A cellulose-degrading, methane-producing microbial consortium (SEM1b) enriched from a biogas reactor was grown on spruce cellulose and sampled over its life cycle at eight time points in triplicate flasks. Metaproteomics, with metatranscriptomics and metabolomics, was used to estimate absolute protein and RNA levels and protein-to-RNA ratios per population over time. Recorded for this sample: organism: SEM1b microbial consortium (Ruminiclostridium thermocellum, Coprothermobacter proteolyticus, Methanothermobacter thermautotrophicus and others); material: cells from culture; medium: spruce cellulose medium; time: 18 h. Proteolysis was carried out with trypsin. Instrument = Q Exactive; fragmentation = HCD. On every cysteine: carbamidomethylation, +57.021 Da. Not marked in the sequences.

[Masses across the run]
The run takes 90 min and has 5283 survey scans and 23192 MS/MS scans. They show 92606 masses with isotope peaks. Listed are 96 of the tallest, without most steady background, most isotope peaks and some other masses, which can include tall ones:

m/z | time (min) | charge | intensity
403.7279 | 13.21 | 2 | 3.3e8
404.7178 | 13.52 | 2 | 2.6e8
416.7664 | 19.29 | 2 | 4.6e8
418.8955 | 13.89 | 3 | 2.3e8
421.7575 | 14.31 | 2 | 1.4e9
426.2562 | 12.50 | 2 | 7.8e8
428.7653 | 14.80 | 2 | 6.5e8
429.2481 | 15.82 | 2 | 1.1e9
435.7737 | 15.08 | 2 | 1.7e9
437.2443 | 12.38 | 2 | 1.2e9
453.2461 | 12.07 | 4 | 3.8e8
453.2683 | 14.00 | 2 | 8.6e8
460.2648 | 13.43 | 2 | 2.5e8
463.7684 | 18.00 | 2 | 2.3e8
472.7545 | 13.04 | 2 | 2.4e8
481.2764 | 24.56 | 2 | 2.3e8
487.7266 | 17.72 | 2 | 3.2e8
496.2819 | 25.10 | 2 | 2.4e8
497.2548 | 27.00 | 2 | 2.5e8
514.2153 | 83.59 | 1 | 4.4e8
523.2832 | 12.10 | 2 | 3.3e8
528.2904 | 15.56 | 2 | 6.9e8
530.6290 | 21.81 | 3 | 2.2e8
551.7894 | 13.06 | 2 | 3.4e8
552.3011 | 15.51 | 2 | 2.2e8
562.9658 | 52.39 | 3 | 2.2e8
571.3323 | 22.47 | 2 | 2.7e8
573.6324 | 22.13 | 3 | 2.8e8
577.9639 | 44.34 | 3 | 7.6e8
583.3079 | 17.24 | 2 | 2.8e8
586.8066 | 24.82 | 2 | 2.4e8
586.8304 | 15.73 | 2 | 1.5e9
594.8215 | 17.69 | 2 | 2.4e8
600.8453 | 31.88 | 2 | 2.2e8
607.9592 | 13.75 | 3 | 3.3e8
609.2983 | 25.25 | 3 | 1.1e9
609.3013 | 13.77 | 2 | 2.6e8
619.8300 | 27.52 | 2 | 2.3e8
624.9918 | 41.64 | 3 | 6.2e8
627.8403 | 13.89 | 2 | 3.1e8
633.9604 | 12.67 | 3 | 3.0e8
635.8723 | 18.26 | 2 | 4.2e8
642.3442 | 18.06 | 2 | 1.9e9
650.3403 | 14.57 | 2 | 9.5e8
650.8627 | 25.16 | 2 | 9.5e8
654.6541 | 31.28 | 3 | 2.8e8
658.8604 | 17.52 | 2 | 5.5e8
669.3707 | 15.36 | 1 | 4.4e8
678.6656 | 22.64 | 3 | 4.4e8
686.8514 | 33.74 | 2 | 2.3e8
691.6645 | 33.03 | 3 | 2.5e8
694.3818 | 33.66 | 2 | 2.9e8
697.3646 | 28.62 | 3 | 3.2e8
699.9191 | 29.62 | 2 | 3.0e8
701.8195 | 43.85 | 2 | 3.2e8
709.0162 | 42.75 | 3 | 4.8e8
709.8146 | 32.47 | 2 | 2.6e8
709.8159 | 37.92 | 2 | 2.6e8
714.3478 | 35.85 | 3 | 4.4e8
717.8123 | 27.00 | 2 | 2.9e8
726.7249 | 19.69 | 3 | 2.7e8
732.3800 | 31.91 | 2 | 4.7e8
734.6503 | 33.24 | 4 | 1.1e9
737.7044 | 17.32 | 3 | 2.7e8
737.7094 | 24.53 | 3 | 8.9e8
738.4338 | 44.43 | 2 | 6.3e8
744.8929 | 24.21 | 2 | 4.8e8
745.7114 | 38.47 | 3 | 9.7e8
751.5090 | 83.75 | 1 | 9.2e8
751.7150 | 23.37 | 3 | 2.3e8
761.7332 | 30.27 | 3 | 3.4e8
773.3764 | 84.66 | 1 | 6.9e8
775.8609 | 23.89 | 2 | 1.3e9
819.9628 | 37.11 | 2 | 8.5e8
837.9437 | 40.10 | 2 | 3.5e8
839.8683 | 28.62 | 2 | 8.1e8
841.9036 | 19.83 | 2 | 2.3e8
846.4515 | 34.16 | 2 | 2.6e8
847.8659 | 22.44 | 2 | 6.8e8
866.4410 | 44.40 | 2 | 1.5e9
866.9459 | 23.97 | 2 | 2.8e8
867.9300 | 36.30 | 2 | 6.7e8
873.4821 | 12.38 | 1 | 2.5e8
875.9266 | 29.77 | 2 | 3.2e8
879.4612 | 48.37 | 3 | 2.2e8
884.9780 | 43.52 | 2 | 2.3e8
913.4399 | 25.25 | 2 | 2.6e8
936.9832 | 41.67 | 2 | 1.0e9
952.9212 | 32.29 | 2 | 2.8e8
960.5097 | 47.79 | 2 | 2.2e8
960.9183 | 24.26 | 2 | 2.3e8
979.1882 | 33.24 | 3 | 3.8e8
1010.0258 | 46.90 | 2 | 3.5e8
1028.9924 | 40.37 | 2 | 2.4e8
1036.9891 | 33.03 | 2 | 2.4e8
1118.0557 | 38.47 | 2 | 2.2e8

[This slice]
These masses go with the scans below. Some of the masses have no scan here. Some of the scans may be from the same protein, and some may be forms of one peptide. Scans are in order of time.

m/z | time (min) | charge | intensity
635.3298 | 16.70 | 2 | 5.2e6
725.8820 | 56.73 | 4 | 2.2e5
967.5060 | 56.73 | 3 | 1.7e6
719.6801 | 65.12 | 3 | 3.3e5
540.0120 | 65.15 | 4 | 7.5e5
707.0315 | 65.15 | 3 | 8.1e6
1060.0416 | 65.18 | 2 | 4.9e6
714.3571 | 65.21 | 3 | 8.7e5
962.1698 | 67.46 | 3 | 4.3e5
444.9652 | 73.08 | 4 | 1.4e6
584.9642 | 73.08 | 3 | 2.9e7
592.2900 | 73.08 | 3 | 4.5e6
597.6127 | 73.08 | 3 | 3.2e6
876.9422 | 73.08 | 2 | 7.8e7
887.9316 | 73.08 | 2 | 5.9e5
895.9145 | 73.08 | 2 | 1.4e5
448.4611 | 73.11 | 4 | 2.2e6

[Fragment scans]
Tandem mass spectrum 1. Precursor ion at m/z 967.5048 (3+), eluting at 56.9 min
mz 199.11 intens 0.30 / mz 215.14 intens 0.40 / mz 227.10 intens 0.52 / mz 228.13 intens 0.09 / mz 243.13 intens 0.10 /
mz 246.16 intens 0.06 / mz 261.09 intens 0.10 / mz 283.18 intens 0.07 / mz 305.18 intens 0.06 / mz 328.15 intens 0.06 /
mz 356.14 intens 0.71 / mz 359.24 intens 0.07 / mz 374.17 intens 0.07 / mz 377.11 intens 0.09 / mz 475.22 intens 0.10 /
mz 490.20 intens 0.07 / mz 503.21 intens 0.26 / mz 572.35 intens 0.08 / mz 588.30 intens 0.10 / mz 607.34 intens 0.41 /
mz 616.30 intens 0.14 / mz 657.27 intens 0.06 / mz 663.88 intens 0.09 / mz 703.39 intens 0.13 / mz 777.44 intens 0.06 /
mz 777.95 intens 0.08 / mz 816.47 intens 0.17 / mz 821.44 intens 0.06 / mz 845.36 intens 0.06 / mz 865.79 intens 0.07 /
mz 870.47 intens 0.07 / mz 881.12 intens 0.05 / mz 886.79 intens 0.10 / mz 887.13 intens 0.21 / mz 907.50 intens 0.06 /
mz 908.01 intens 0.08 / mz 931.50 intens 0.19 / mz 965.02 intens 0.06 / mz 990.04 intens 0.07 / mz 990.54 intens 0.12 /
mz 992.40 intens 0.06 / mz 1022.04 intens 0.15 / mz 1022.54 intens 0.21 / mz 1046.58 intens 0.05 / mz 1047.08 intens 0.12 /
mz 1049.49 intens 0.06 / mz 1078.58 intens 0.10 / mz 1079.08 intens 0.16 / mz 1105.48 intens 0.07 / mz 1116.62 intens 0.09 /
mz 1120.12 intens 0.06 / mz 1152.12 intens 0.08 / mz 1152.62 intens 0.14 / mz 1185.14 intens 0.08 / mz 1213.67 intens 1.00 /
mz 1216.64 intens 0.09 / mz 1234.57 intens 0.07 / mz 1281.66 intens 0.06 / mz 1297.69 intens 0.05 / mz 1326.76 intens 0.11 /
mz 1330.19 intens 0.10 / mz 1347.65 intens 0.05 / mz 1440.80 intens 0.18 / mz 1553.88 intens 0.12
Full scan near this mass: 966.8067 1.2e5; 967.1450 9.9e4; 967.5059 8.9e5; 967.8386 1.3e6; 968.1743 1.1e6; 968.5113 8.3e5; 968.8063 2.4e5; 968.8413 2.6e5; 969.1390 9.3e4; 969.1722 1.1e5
Peptide: ELPEEFLNDM[Oxidation]ILNLPGKDIMNVLAR - almost certain
Source protein: Citrate synthase (Cthe_3027, A3DJU4, Acetivibrio thermocellus)
Matched peaks:
y(2)	246.16
y(3)	359.24
y(5)	572.35
y(6)	703.39
y(7)	816.47
y(8)	931.50
y(10)	1116.62
y(11)	1213.67
y(11)++	607.34
y(12)	1326.76
y(12)++	663.88
y(13)	1440.80
y(14)	1553.88
y(14)++	777.44
y(16)++	907.50
y(17)++	965.02
y(18)++	1022.04
y(19)++	1078.58
y(20)++	1152.12
y(21)++	1216.64
y(23)+++	886.79
b(2)	243.13
y(18)-CH4SO++	990.04
y(19)-CH4SO++	1046.58
y(20)-CH4SO++	1120.12
a(2)	215.14
internal PE-CO	199.11
internal PE	227.10
internal LN	228.13
internal PGK	283.18
internal PEE	356.14
internal NDM[Oxidation]	377.11
internal LNDM[Oxidation]	490.20
internal PEEF	503.21
internal PEEFL	616.30
y(14)++ isotope	777.95
y(23)+++ isotope	887.13
y(16)++ isotope	908.01
y(18)-CH4SO++ isotope	990.54
y(18)++ isotope	1022.54
y(19)-CH4SO++ isotope	1047.08
y(19)++ isotope	1079.08
y(20)++ isotope	1152.62

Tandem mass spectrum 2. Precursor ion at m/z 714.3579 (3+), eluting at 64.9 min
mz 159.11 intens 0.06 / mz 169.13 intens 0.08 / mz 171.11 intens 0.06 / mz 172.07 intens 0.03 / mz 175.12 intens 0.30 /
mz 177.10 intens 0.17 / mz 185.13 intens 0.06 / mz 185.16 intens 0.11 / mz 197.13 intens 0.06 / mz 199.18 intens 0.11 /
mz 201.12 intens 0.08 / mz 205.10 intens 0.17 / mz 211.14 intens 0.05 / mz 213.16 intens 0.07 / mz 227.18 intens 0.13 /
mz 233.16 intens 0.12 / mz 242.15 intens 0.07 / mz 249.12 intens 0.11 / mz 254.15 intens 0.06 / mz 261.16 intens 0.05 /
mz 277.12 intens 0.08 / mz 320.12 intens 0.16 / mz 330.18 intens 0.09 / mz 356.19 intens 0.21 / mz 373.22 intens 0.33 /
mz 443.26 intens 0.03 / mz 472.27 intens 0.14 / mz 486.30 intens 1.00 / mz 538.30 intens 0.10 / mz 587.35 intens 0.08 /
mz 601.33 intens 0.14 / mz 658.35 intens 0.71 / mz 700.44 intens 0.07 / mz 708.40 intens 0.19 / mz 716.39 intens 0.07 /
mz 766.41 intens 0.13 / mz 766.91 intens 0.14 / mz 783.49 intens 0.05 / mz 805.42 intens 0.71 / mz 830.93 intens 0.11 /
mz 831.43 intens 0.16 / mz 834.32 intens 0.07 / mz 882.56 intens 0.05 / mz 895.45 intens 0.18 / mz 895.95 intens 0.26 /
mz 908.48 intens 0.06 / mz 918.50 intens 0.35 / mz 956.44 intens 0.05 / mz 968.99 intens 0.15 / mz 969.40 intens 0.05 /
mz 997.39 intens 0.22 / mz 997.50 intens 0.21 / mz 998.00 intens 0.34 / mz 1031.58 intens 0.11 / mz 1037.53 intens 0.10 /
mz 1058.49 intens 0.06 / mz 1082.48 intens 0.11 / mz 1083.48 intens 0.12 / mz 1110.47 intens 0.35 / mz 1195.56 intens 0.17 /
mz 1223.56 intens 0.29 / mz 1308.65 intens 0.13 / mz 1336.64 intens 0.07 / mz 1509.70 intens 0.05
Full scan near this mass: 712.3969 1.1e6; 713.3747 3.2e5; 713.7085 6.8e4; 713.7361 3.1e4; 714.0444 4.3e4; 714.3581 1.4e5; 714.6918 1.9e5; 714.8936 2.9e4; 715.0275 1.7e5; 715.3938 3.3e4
Peptide: FGFEETTYLLLFGDLPTR with a sodium ion in place of a proton (+21.982 Da); the site is not settled - highly likely
Source protein: Citrate synthase (Cthe_3027, A3DJU4, Acetivibrio thermocellus)
Matched peaks:
y(1)	175.12
y(3)	373.22
y(4)	486.30
y(5)	601.33
y(6)	658.35
y(7)	805.42
y(8)	918.50
y(9)	1031.58
y(14)++	830.93
y(15)++	895.45
y(16)++	968.99
y(17)++	997.50
b(2)	205.10
b(7)	834.32
b(8)	997.39
b(9)	1110.47
b(10)	1223.56
b(11)	1336.64
y(3)-NH3	356.19
a(2)	177.10
a(8)	969.40
a(9)	1082.48
a(10)	1195.56
a(11)	1308.65
internal LL-CO	199.18
internal LP	211.14
internal LL	227.18
internal LF-CO	233.16
internal FE-CO	249.12
internal LF	261.16
internal FE	277.12
internal FGD	320.12
y(14)++ isotope	831.43
y(15)++ isotope	895.95
y(17)++ isotope	998.00
a(9) isotope	1083.48

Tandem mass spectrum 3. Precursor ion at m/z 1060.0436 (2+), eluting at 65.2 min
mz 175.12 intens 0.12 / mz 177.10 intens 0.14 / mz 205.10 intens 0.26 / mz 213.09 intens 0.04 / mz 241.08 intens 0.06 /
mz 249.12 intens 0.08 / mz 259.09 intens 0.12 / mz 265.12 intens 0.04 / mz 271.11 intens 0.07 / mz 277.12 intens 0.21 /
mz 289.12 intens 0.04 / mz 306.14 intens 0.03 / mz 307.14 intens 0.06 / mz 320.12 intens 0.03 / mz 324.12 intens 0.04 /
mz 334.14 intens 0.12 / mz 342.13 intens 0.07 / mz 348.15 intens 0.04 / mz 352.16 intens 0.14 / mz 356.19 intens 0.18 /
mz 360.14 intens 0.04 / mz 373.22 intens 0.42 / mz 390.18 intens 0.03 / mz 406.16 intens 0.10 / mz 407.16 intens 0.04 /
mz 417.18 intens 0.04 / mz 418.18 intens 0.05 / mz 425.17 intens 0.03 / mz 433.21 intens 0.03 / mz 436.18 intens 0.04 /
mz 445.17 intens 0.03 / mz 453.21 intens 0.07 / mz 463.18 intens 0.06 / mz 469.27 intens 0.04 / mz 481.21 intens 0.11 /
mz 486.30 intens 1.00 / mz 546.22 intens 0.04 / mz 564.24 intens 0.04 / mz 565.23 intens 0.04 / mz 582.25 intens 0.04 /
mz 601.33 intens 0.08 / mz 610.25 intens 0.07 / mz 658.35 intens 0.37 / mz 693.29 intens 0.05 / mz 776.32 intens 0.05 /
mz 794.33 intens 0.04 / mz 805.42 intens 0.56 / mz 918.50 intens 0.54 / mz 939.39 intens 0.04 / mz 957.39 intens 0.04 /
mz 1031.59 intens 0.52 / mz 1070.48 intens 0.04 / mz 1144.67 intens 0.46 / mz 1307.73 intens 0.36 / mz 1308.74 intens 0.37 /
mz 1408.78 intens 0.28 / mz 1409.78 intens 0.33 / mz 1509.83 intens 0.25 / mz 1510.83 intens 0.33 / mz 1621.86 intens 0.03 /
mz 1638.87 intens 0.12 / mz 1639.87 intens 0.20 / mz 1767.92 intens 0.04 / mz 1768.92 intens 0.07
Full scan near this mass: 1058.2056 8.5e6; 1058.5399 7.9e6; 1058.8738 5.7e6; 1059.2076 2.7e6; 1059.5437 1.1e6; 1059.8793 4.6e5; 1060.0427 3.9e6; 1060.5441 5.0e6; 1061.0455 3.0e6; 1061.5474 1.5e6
Compared with scan 2, the neutral mass is about 21.98 Da lighter. Shared peaks include that scan's y(1), y(3), y(4), y(5), y(6), y(7), y(8) and y(9).
Peptide: FGFEETTYLLLFGDLPTR - almost certain
Source protein: Citrate synthase (Cthe_3027, A3DJU4, Acetivibrio thermocellus)
Matched peaks:
y(1)	175.12
y(3)	373.22
y(4)	486.30
y(5)	601.33
y(6)	658.35
y(7)	805.42
y(8)	918.50
y(9)	1031.59
y(10)	1144.67
y(11)	1307.73
y(12)	1408.78
y(13)	1509.83
y(14)	1638.87
y(15)	1767.92
b(2)	205.10
b(3)	352.16
b(4)	481.21
b(5)	610.25
y(3)-NH3	356.19
y(4)-NH3	469.27
y(14)-NH3	1621.86
b(6)-H2O	693.29
b(7)-H2O	794.33
b(8)-H2O	957.39
b(9)-H2O	1070.48
a(2)	177.10
a(4)	453.21
a(5)	582.25
internal EE-H2O	241.08
internal FE-CO	249.12
internal EE	259.09
internal TY	265.12
internal FE	277.12
internal FGD	320.12
internal GFE	334.14
internal FEE	406.16
internal LFGD	433.21
internal GFEE	463.18
y(11) isotope	1308.74
y(12) isotope	1409.78
y(13) isotope	1510.83
y(14) isotope	1639.87
y(15) isotope	1768.92

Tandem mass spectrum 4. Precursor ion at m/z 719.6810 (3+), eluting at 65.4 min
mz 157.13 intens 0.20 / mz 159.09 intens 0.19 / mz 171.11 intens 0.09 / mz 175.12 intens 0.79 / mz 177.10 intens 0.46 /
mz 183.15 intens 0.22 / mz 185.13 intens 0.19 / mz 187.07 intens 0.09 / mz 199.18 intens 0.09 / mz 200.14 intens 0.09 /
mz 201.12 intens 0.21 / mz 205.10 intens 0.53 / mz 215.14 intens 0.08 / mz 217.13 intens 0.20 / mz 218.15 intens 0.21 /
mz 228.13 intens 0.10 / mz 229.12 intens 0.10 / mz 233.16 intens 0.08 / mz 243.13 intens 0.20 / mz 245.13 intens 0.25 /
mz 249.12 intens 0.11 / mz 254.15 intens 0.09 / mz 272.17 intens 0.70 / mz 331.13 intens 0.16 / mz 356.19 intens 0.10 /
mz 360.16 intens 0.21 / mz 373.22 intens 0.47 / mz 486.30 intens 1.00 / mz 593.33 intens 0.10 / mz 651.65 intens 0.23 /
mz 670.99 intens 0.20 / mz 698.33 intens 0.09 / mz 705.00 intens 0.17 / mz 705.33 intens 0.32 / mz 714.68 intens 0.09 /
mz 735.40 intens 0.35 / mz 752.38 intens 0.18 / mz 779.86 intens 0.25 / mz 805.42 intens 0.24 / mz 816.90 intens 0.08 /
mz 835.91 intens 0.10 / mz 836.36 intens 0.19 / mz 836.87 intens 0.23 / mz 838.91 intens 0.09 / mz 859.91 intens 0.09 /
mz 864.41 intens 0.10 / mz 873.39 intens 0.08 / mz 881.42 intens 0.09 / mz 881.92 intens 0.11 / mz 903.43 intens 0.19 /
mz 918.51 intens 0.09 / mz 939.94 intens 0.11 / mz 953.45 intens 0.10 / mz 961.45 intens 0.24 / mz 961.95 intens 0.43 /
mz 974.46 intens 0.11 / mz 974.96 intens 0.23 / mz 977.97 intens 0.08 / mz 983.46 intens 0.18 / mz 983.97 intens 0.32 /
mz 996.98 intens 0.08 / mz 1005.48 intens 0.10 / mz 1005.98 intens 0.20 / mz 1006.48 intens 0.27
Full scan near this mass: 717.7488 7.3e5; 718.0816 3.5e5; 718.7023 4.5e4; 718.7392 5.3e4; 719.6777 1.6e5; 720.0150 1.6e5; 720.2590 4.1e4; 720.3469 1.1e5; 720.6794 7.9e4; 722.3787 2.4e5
Relative to scan 3, the neutral mass is about 37.95 Da heavier. Shared peaks include scan 3's b(2), y(1), y(3), y(4), y(7) and y(8).
Peptide: FGFEETTYLLLFGDLPTR plus a potassium ion in place of a proton (+37.956 Da), site not determined - highly likely
Source protein: Citrate synthase (Cthe_3027, A3DJU4, Acetivibrio thermocellus)
Matched peaks:
y(1)	175.12
y(3)	373.22
y(4)	486.30
y(7)	805.42
y(8)	918.51
y(14)++	838.91
y(15)++	903.43
y(16)+++	651.65
y(17)++	1005.48
b(2)	205.10
y(3)-NH3	356.19
y(17)-NH3++	996.98
a(2)	177.10
y(17)++ isotope	1005.98
y(17)++ 2nd isotope	1006.48

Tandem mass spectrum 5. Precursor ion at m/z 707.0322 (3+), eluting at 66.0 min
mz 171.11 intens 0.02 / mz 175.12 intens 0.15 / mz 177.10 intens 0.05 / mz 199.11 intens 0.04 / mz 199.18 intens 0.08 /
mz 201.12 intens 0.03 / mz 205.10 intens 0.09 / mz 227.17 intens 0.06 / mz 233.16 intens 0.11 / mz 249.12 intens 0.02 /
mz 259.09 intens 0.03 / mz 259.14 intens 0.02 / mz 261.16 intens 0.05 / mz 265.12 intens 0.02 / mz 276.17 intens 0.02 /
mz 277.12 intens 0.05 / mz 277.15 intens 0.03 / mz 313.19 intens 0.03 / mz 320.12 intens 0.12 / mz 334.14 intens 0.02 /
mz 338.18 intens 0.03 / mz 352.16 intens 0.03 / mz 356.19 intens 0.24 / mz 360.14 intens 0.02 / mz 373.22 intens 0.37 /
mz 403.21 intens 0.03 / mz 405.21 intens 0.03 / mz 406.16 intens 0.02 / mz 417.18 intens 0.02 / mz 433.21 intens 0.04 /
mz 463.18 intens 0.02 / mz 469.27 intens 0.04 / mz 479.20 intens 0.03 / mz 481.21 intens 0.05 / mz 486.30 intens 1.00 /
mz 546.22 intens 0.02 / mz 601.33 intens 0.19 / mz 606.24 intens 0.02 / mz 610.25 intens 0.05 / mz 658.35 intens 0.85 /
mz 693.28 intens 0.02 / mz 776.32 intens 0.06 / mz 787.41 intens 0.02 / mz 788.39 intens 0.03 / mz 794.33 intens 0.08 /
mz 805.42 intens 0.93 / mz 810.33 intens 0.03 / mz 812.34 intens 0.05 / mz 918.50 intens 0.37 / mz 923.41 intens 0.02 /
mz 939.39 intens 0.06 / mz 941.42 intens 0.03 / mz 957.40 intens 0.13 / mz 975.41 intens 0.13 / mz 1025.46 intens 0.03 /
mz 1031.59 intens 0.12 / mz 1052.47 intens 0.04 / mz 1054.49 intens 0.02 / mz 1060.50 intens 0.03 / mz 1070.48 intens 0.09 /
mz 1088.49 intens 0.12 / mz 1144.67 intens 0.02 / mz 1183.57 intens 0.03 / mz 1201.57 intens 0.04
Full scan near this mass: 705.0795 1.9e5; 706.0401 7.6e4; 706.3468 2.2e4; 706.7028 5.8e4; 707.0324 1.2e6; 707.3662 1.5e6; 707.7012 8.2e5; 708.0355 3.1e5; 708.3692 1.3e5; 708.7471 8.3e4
Same neutral mass as scan 3, in a different charge state. Shared peaks include scan 3's y(3), y(4), y(5), y(6), y(7), y(8), y(9) and y(10).
Peptide: FGFEETTYLLLFGDLPTR - almost certain
Source protein: Citrate synthase (Cthe_3027, A3DJU4, Acetivibrio thermocellus)
Matched peaks:
y(1)	175.12
y(2)	276.17
y(3)	373.22
y(4)	486.30
y(5)	601.33
y(6)	658.35
y(7)	805.42
y(7)++	403.21
y(8)	918.50
y(9)	1031.59
y(10)	1144.67
b(2)	205.10
b(3)	352.16
b(4)	481.21
b(5)	610.25
b(7)	812.34
b(8)	975.41
b(9)	1088.49
b(10)	1201.57
y(2)-NH3	259.14
y(3)-NH3	356.19
y(4)-NH3	469.27
y(7)-H2O	787.41
y(7)-NH3	788.39
b(6)-H2O	693.28
b(7)-H2O	794.33
b(8)-H2O	957.40
b(9)-H2O	1070.48
b(10)-H2O	1183.57
a(2)	177.10
a(9)	1060.50
internal PT-CO	171.11
internal PT	199.11
internal LL-CO	199.18
internal LL	227.17
internal LF-CO	233.16
internal FE-CO	249.12
internal EE	259.09
internal LF	261.16
internal TY	265.12
internal FE	277.12
internal YL	277.15
internal FGD	320.12
internal GFE	334.14
internal EET	360.14
internal FEE	406.16
internal LFGD	433.21
internal GFEE	463.18

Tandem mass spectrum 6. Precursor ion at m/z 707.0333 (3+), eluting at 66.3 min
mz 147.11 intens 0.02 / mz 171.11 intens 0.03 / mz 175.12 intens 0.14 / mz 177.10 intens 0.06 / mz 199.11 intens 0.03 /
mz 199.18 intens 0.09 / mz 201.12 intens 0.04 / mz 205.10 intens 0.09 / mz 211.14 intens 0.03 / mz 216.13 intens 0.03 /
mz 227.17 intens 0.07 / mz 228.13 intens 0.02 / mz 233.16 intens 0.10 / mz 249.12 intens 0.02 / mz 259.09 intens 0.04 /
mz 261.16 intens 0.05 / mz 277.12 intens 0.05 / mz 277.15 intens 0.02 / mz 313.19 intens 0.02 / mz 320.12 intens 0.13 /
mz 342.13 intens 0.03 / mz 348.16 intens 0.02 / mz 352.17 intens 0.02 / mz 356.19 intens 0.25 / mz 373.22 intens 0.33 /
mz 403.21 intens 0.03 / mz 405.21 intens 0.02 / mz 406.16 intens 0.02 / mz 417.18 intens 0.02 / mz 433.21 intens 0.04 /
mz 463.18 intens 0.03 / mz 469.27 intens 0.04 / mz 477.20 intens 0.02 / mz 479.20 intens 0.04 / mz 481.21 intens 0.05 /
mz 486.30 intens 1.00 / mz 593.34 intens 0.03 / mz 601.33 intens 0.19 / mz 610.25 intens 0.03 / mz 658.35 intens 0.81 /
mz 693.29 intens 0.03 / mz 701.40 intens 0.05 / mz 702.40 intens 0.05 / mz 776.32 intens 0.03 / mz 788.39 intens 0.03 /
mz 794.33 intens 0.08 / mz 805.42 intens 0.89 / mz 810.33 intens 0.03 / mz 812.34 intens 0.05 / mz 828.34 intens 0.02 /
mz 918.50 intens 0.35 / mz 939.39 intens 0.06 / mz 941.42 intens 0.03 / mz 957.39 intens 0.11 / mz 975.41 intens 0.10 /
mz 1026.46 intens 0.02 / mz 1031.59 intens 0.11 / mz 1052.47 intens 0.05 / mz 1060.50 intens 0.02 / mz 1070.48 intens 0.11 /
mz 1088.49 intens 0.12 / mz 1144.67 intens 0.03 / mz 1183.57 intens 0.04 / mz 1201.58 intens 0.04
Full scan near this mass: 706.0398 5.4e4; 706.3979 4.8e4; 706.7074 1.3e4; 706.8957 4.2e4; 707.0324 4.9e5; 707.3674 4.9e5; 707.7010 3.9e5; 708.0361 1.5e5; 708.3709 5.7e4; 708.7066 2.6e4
The same precursor as scan 5 and at about the same time. The peaks in common include that scan's y(4), y(5), y(6), y(7), y(7)++, y(8), y(9) and y(10).
Peptide: FGFEETTYLLLFGDLPTR - almost certain
Source protein: Citrate synthase (Cthe_3027, A3DJU4, Acetivibrio thermocellus)
Matched peaks:
y(1)	175.12
y(3)	373.22
y(4)	486.30
y(5)	601.33
y(6)	658.35
y(7)	805.42
y(7)++	403.21
y(8)	918.50
y(9)	1031.59
y(10)	1144.67
b(2)	205.10
b(3)	352.17
b(4)	481.21
b(5)	610.25
b(7)	812.34
b(8)	975.41
b(9)	1088.49
b(10)	1201.58
y(3)-NH3	356.19
y(4)-NH3	469.27
y(7)-NH3	788.39
b(6)-H2O	693.29
b(7)-H2O	794.33
b(8)-H2O	957.39
b(9)-H2O	1070.48
b(10)-H2O	1183.57
a(2)	177.10
a(9)	1060.50
internal PT-CO	171.11
internal PT	199.11
internal LL-CO	199.18
internal LP	211.14
internal LL	227.17
internal LF-CO	233.16
internal FE-CO	249.12
internal EE	259.09
internal LF	261.16
internal FE	277.12
internal YL	277.15
internal FGD	320.12
internal FEE	406.16
internal LFGD	433.21
internal GFEE	463.18

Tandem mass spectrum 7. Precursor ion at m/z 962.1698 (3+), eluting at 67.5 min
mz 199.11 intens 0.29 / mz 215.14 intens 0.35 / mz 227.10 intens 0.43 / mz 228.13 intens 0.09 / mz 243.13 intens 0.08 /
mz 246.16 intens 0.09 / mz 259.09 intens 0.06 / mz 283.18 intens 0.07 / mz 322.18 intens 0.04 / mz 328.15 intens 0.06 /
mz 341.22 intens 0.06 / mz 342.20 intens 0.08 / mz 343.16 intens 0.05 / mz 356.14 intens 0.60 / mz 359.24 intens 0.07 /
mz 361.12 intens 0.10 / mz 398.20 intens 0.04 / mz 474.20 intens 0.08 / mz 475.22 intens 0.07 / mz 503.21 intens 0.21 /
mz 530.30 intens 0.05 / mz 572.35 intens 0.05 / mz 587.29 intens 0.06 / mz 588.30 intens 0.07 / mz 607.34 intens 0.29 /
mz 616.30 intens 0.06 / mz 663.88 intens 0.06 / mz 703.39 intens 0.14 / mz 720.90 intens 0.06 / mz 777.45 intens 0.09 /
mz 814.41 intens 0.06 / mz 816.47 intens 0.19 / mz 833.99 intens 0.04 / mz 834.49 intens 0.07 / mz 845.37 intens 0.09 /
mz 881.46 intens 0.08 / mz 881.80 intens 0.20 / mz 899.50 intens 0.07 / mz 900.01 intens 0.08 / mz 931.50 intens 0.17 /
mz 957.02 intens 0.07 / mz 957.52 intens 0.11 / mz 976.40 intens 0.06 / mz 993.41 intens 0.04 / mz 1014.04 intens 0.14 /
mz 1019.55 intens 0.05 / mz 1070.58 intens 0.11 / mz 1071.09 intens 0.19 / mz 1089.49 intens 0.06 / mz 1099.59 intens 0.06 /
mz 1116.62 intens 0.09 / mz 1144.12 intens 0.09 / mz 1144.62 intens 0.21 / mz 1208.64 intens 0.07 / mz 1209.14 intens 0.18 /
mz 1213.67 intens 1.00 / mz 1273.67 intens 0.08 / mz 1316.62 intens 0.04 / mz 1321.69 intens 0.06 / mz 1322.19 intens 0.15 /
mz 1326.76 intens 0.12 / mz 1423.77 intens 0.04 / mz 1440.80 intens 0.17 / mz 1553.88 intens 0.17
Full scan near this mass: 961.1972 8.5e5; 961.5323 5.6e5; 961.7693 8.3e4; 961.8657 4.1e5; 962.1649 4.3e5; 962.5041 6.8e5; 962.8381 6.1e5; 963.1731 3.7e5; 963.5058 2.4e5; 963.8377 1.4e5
Compared with scan 1, the neutral mass is about 16.01 Da lighter. Shared peaks include scan 1's y(10), y(11), y(11)++, y(12), y(12)++, y(13), y(14) and y(14)++. Moved by the same mass, divided by the ion's charge: that scan's y(16)++ to 899.50, y(17)++ to 957.02, y(18)++ to 1014.04, y(19)++ to 1070.58, y(20)++ to 1144.12.
Peptide: ELPEEFLNDMILNLPGKDIMNVLAR - almost certain
Source protein: Citrate synthase (Cthe_3027, A3DJU4, Acetivibrio thermocellus)
Matched peaks:
y(2)	246.16
y(3)	359.24
y(5)	572.35
y(6)	703.39
y(7)	816.47
y(8)	931.50
y(9)++	530.30
y(10)	1116.62
y(11)	1213.67
y(11)++	607.34
y(12)	1326.76
y(12)++	663.88
y(13)	1440.80
y(13)++	720.90
y(14)	1553.88
y(14)++	777.45
y(15)++	833.99
y(16)++	899.50
y(17)++	957.02
y(18)++	1014.04
y(19)++	1070.58
y(20)++	1144.12
y(21)++	1208.64
y(23)++	1321.69
y(23)+++	881.46
b(2)	243.13
y(10)-NH3	1099.59
y(13)-NH3	1423.77
b(3)-H2O	322.18
a(2)	215.14
internal PE-CO	199.11
internal PE	227.10
internal LN	228.13
internal EE	259.09
internal PGK	283.18
internal ILN	341.22
internal LND	343.16
internal PEE	356.14
internal NDM	361.12
internal PGKD	398.20
internal LNDM	474.20
internal PEEF	503.21
internal PEEFL	616.30
y(15)++ isotope	834.49
y(23)+++ isotope	881.80
y(16)++ isotope	900.01
y(17)++ isotope	957.52
y(19)++ isotope	1071.09
y(20)++ isotope	1144.62
y(21)++ isotope	1209.14
y(23)++ isotope	1322.19

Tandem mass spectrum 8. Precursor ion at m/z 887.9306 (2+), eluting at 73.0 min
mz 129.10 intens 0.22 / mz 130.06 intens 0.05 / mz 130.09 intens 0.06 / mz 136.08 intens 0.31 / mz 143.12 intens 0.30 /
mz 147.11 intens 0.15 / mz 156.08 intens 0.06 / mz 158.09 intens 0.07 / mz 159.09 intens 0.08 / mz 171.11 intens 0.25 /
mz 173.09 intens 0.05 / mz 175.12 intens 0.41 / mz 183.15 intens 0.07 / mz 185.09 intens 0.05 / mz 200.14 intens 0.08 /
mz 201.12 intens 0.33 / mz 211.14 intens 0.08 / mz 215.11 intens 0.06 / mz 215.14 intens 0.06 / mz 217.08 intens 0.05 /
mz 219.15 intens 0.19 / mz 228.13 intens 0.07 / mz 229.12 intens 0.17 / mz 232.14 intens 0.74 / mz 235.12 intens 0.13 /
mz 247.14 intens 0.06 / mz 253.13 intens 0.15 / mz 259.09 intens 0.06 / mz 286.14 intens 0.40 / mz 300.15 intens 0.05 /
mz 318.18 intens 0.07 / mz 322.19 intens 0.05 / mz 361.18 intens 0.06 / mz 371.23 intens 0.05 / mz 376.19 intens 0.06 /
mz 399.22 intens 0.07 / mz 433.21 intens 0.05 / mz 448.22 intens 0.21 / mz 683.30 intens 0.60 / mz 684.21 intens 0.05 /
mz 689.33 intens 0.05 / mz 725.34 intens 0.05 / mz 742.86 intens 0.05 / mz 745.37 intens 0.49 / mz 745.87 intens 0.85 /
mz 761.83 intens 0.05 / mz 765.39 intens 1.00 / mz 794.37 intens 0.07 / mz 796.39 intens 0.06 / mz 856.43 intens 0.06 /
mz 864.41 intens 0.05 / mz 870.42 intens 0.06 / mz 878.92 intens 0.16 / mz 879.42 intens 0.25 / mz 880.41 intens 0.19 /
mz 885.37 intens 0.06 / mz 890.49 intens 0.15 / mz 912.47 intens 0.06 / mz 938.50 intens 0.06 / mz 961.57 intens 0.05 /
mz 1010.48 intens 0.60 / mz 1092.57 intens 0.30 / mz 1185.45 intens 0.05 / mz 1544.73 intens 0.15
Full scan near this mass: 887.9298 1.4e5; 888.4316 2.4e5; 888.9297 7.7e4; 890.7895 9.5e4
Peptide: GIDIFDLVDGFISEGR and a sodium ion in place of a proton (+21.982 Da), position not fixed by the fragments - highly likely
Source protein: Citrate synthase (Cthe_3027, A3DJU4, Acetivibrio thermocellus)
Matched peaks:
y(1)	175.12
y(2)	232.14
y(3)	361.18
y(4)	448.22
y(7)	765.39
y(8)	880.41
y(10)	1092.57
y(13)++	745.37
b(2)	171.11
b(3)	286.14
b(4)	399.22
b(6)	683.30
b(7)	796.39
b(9)	1010.48
y(1)-NH3	158.09
y(2)-NH3	215.11
y(14)-NH3++	794.37
a(2)	143.12
a(4)	371.23
precursor-H2O++	878.92
precursor-NH3++	879.42
internal IS	201.12
internal SE	217.08
internal ID	229.12
internal GFI	318.18
internal DIF	376.19
internal DGFI	433.21
y(13)++ isotope	745.87

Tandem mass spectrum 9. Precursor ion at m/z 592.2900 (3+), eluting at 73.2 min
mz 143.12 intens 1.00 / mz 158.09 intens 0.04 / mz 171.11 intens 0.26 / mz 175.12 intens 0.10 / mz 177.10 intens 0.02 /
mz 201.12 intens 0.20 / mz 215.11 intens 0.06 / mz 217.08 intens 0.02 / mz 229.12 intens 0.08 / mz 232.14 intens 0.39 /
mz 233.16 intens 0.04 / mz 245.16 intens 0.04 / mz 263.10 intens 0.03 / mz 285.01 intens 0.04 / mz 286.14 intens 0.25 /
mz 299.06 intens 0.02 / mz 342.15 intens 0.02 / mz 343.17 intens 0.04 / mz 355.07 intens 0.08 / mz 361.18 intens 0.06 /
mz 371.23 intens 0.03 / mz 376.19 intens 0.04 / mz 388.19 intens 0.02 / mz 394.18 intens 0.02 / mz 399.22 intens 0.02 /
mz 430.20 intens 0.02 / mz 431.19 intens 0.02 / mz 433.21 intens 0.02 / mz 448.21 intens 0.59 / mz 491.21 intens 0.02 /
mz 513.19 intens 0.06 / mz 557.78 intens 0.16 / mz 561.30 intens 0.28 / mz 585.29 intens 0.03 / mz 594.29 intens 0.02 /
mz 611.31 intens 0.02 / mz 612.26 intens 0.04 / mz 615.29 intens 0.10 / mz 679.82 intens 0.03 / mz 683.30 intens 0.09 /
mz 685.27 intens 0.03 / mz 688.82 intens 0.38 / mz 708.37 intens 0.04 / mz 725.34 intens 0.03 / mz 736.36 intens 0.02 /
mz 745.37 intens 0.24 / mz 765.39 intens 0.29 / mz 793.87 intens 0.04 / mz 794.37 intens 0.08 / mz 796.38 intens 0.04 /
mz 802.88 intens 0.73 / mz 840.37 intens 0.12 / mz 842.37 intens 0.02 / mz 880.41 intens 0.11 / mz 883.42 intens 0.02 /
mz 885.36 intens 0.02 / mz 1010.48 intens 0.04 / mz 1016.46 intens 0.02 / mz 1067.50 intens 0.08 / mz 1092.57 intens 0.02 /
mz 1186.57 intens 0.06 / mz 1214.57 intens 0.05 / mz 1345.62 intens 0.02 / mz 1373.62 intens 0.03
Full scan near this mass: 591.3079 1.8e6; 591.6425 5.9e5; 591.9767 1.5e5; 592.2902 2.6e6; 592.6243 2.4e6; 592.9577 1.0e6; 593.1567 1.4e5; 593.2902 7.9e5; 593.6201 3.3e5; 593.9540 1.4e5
Same neutral mass as scan 8, in a different charge state and at about the same time. Recurring here: scan 8's y(1), y(2), y(3), y(4), y(7), y(8), y(10) and y(13)++.
Peptide: GIDIFDLVDGFISEGR with a sodium ion in place of a proton (+21.982 Da) (unlocalised) - highly likely
Source protein: Citrate synthase (Cthe_3027, A3DJU4, Acetivibrio thermocellus)
Matched peaks:
y(1)	175.12
y(2)	232.14
y(3)	361.18
y(4)	448.21
y(5)	561.30
y(6)	708.37
y(7)	765.39
y(8)	880.41
y(10)	1092.57
y(11)++	615.29
y(12)++	688.82
y(13)++	745.37
y(14)++	802.88
b(2)	171.11
b(3)	286.14
b(4)	399.22
b(6)	683.30
b(7)	796.38
b(9)	1010.48
b(10)	1067.50
b(11)	1214.57
y(1)-NH3	158.09
y(2)-NH3	215.11
y(3)-H2O	343.17
y(4)-H2O	430.20
y(4)-NH3	431.19
y(12)-H2O++	679.82
y(13)-H2O++	736.36
y(14)-H2O++	793.87
y(14)-NH3++	794.37
a(2)	143.12
a(4)	371.23
a(11)	1186.57
internal IS	201.12
internal SE	217.08
internal ID	229.12
internal DIF	376.19
internal DGFI	433.21
internal DIFD[Cation:Na]	513.19

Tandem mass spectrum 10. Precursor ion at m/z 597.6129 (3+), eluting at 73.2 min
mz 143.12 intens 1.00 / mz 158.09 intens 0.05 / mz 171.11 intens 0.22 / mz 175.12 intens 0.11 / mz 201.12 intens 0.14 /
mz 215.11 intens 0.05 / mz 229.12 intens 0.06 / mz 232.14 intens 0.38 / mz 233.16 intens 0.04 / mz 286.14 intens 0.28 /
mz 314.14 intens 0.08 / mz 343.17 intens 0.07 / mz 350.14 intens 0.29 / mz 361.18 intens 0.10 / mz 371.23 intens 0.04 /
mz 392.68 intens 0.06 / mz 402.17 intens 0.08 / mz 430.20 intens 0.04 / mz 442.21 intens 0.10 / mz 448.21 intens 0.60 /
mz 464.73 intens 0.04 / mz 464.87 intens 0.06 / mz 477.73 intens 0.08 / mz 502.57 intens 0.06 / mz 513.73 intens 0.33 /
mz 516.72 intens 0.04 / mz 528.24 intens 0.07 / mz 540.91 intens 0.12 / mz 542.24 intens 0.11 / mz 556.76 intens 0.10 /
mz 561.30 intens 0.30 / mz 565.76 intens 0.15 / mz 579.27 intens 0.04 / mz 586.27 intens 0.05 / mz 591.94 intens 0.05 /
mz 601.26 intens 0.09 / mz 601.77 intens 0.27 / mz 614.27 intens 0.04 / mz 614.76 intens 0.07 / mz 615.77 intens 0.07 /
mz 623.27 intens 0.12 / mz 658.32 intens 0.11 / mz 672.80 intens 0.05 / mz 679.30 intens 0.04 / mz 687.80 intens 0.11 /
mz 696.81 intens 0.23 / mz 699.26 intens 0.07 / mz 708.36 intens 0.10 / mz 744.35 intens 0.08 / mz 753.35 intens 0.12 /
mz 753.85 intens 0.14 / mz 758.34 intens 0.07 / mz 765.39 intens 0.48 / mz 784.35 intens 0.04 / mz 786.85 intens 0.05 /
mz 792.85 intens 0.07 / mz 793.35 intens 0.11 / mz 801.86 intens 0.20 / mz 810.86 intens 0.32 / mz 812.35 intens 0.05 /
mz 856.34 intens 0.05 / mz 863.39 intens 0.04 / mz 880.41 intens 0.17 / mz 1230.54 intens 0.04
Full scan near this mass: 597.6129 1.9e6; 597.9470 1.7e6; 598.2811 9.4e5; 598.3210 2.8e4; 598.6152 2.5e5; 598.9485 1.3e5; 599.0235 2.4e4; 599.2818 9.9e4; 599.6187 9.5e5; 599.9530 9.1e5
Against scan 9, this peptide measures about 15.97 Da heavier. Shared peaks include that scan's y(1), y(2), y(3), y(4), y(5), y(6), y(7) and y(8). Shifted by that mass, divided by the ion's charge: scan 9's b(6) to 699.26, b(7) to 812.35, b(11) to 1230.54, y(11)++ to 623.27, y(12)++ to 696.81.
Peptide: GIDIFDLVDGFISEGR with a calcium ion in place of two protons (+37.947 Da) (unlocalised) - highly likely
Source protein: Citrate synthase (Cthe_3027, A3DJU4, Acetivibrio thermocellus)
Matched peaks:
y(1)	175.12
y(2)	232.14
y(3)	361.18
y(4)	448.21
y(5)	561.30
y(6)	708.36
y(7)	765.39
y(8)	880.41
y(11)++	623.27
y(12)++	696.81
y(13)++	753.35
y(13)+++	502.57
y(14)++	810.86
y(14)+++	540.91
b(2)	171.11
b(3)	286.14
b(6)	699.26
b(7)	812.35
b(11)	1230.54
y(1)-NH3	158.09
y(2)-NH3	215.11
y(3)-H2O	343.17
y(4)-H2O	430.20
y(8)-NH3	863.39
y(11)-H2O++	614.27
y(11)-NH3++	614.76
y(12)-H2O++	687.80
y(13)-H2O++	744.35
y(14)-H2O++	801.86
a(2)	143.12
a(7)	784.35
internal IS	201.12
internal ID	229.12
y(13)++ isotope	753.85

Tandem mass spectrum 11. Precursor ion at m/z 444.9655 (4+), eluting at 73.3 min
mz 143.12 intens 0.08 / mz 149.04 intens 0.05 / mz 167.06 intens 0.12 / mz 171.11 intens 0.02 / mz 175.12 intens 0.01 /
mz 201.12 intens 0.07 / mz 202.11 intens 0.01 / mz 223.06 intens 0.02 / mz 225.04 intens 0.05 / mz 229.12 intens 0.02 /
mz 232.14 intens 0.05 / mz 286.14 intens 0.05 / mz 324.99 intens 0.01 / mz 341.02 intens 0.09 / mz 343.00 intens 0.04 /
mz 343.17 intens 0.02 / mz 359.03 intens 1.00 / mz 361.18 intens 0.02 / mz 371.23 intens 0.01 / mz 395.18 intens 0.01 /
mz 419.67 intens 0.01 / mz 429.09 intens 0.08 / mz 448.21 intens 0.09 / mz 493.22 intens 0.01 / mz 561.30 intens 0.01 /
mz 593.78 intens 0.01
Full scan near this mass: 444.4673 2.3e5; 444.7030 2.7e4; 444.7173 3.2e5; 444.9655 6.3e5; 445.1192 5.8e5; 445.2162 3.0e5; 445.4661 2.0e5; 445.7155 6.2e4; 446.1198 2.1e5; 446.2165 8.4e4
Peptide: GIDIFDLVDGFISEGR with an aluminium ion in place of three protons (+23.958 Da); the site is not settled - about even
Source protein: Citrate synthase (Cthe_3027, A3DJU4, Acetivibrio thermocellus), if the peptide is right
Matched peaks:
y(1)	175.12
y(2)	232.14
y(3)	361.18
y(4)	448.21
y(5)	561.30
b(2)	171.11
b(3)	286.14
y(3)-H2O	343.17
y(9)-H2O++	493.22
a(2)	143.12

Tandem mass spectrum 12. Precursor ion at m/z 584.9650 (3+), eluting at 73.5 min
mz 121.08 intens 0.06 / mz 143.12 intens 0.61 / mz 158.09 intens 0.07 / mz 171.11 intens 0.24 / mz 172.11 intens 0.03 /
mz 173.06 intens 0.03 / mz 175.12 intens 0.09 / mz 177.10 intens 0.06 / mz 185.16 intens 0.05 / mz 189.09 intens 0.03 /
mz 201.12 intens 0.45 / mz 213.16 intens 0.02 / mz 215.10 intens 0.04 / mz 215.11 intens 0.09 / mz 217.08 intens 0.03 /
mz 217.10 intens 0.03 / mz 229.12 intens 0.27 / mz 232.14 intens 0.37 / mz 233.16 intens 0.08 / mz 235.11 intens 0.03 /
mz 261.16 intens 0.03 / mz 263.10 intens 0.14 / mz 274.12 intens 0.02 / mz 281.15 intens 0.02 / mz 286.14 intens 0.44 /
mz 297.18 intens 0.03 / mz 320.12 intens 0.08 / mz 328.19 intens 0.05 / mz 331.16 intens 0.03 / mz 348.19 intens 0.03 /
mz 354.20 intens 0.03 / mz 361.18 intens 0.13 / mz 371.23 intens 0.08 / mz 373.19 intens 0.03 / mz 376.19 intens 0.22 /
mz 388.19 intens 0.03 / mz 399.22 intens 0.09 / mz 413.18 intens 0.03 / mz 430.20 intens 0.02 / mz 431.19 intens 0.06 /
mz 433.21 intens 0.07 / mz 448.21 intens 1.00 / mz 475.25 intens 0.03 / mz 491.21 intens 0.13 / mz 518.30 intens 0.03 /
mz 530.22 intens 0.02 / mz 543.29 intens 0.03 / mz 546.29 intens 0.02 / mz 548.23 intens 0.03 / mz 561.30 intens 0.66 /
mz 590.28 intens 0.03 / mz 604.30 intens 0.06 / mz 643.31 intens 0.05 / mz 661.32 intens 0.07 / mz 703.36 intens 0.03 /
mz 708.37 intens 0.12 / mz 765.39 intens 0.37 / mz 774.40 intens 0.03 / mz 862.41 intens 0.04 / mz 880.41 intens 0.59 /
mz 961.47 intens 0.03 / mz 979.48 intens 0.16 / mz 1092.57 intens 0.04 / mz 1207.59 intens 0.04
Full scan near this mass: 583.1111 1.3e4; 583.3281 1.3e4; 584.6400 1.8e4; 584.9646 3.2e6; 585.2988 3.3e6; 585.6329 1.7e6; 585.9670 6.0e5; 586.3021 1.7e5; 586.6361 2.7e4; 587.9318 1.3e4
Compared with scan 8, the neutral mass is about 21.97 Da lighter. The peaks in common include scan 8's b(4), y(1), y(2), y(3), y(4), y(7), y(8) and y(10). Shifted by that mass: that scan's b(6) to 661.32, b(7) to 774.40.
Peptide: GIDIFDLVDGFISEGR - almost certain
Source protein: Citrate synthase (Cthe_3027, A3DJU4, Acetivibrio thermocellus)
Matched peaks:
y(1)	175.12
y(2)	232.14
y(3)	361.18
y(4)	448.21
y(5)	561.30
y(5)++	281.15
y(6)	708.37
y(7)	765.39
y(8)	880.41
y(9)	979.48
y(10)	1092.57
y(11)	1207.59
y(11)++	604.30
b(2)	171.11
b(3)	286.14
b(4)	399.22
b(5)	546.29
b(6)	661.32
b(7)	774.40
y(1)-NH3	158.09
y(2)-NH3	215.11
y(4)-H2O	430.20
y(4)-NH3	431.19
y(5)-H2O	543.29
y(8)-H2O	862.41
y(9)-H2O	961.47
b(6)-H2O	643.31
a(2)	143.12
a(4)	371.23
a(5)	518.30
internal DG	173.06
internal LV-CO	185.16
internal SE-CO	189.09
internal IS	201.12
internal LV	213.16
internal VD	215.10
internal SE	217.08
internal ID	229.12
internal IF-CO	233.16
internal FD-CO	235.11
internal IF	261.16
internal FD	263.10
internal DGF	320.12
internal DLV	328.19
internal FIS	348.19
internal DIF	376.19
internal DGFI	433.21
internal FDLV	475.25
internal DIFD	491.21

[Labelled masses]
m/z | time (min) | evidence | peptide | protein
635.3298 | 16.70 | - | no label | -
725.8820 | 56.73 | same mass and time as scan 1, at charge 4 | ELPEEFLNDM[Oxidation]ILNLPGKDIMNVLAR | Citrate synthase (A3DJU4)
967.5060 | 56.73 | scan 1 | ELPEEFLNDM[Oxidation]ILNLPGKDIMNVLAR | Citrate synthase (A3DJU4)
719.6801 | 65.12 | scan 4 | FGFEETTYLLLFGDLPTR, carrying a potassium ion in place of a proton (+37.956 Da) at an undetermined site | Citrate synthase (A3DJU4)
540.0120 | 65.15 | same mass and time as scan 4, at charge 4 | FGFEETTYLLLFGDLPTR with a potassium ion in place of a proton (+37.956 Da) (unlocalised) | Citrate synthase (A3DJU4)
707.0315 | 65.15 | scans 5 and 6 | FGFEETTYLLLFGDLPTR | Citrate synthase (A3DJU4)
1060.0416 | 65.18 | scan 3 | FGFEETTYLLLFGDLPTR | Citrate synthase (A3DJU4)
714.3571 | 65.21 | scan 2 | FGFEETTYLLLFGDLPTR plus a sodium ion in place of a proton (+21.982 Da), site not determined | Citrate synthase (A3DJU4)
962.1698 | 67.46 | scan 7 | ELPEEFLNDMILNLPGKDIMNVLAR | Citrate synthase (A3DJU4)
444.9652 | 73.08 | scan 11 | GIDIFDLVDGFISEGR with an aluminium ion in place of three protons (+23.958 Da); the site is not settled (only a guess) | Citrate synthase (A3DJU4), if the peptide is right
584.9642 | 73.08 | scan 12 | GIDIFDLVDGFISEGR | Citrate synthase (A3DJU4)
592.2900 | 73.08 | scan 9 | GIDIFDLVDGFISEGR with a sodium ion in place of a proton (+21.982 Da) (unlocalised) | Citrate synthase (A3DJU4)
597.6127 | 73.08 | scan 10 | GIDIFDLVDGFISEGR, carrying a calcium ion in place of two protons (+37.947 Da) at an undetermined site | Citrate synthase (A3DJU4)
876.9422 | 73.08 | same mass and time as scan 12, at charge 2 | GIDIFDLVDGFISEGR | Citrate synthase (A3DJU4)
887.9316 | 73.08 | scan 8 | GIDIFDLVDGFISEGR and a sodium ion in place of a proton (+21.982 Da), position not fixed by the fragments | Citrate synthase (A3DJU4)
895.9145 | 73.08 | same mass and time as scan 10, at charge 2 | GIDIFDLVDGFISEGR and a calcium ion in place of two protons (+37.947 Da), position not fixed by the fragments | Citrate synthase (A3DJU4)
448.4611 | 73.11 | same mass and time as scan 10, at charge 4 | GIDIFDLVDGFISEGR, carrying a calcium ion in place of two protons (+37.947 Da) at an undetermined site | Citrate synthase (A3DJU4)

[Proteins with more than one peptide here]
- Scans 1, 2, 3, 4, 5, 6, 7, 8, 9, 10 and 12: 3 peptides of Citrate synthase (Cthe_3027, A3DJU4, Acetivibrio thermocellus). These scans cover residues 80-113 and 128-152 of its 456 residues. Scan 11 may belong here too.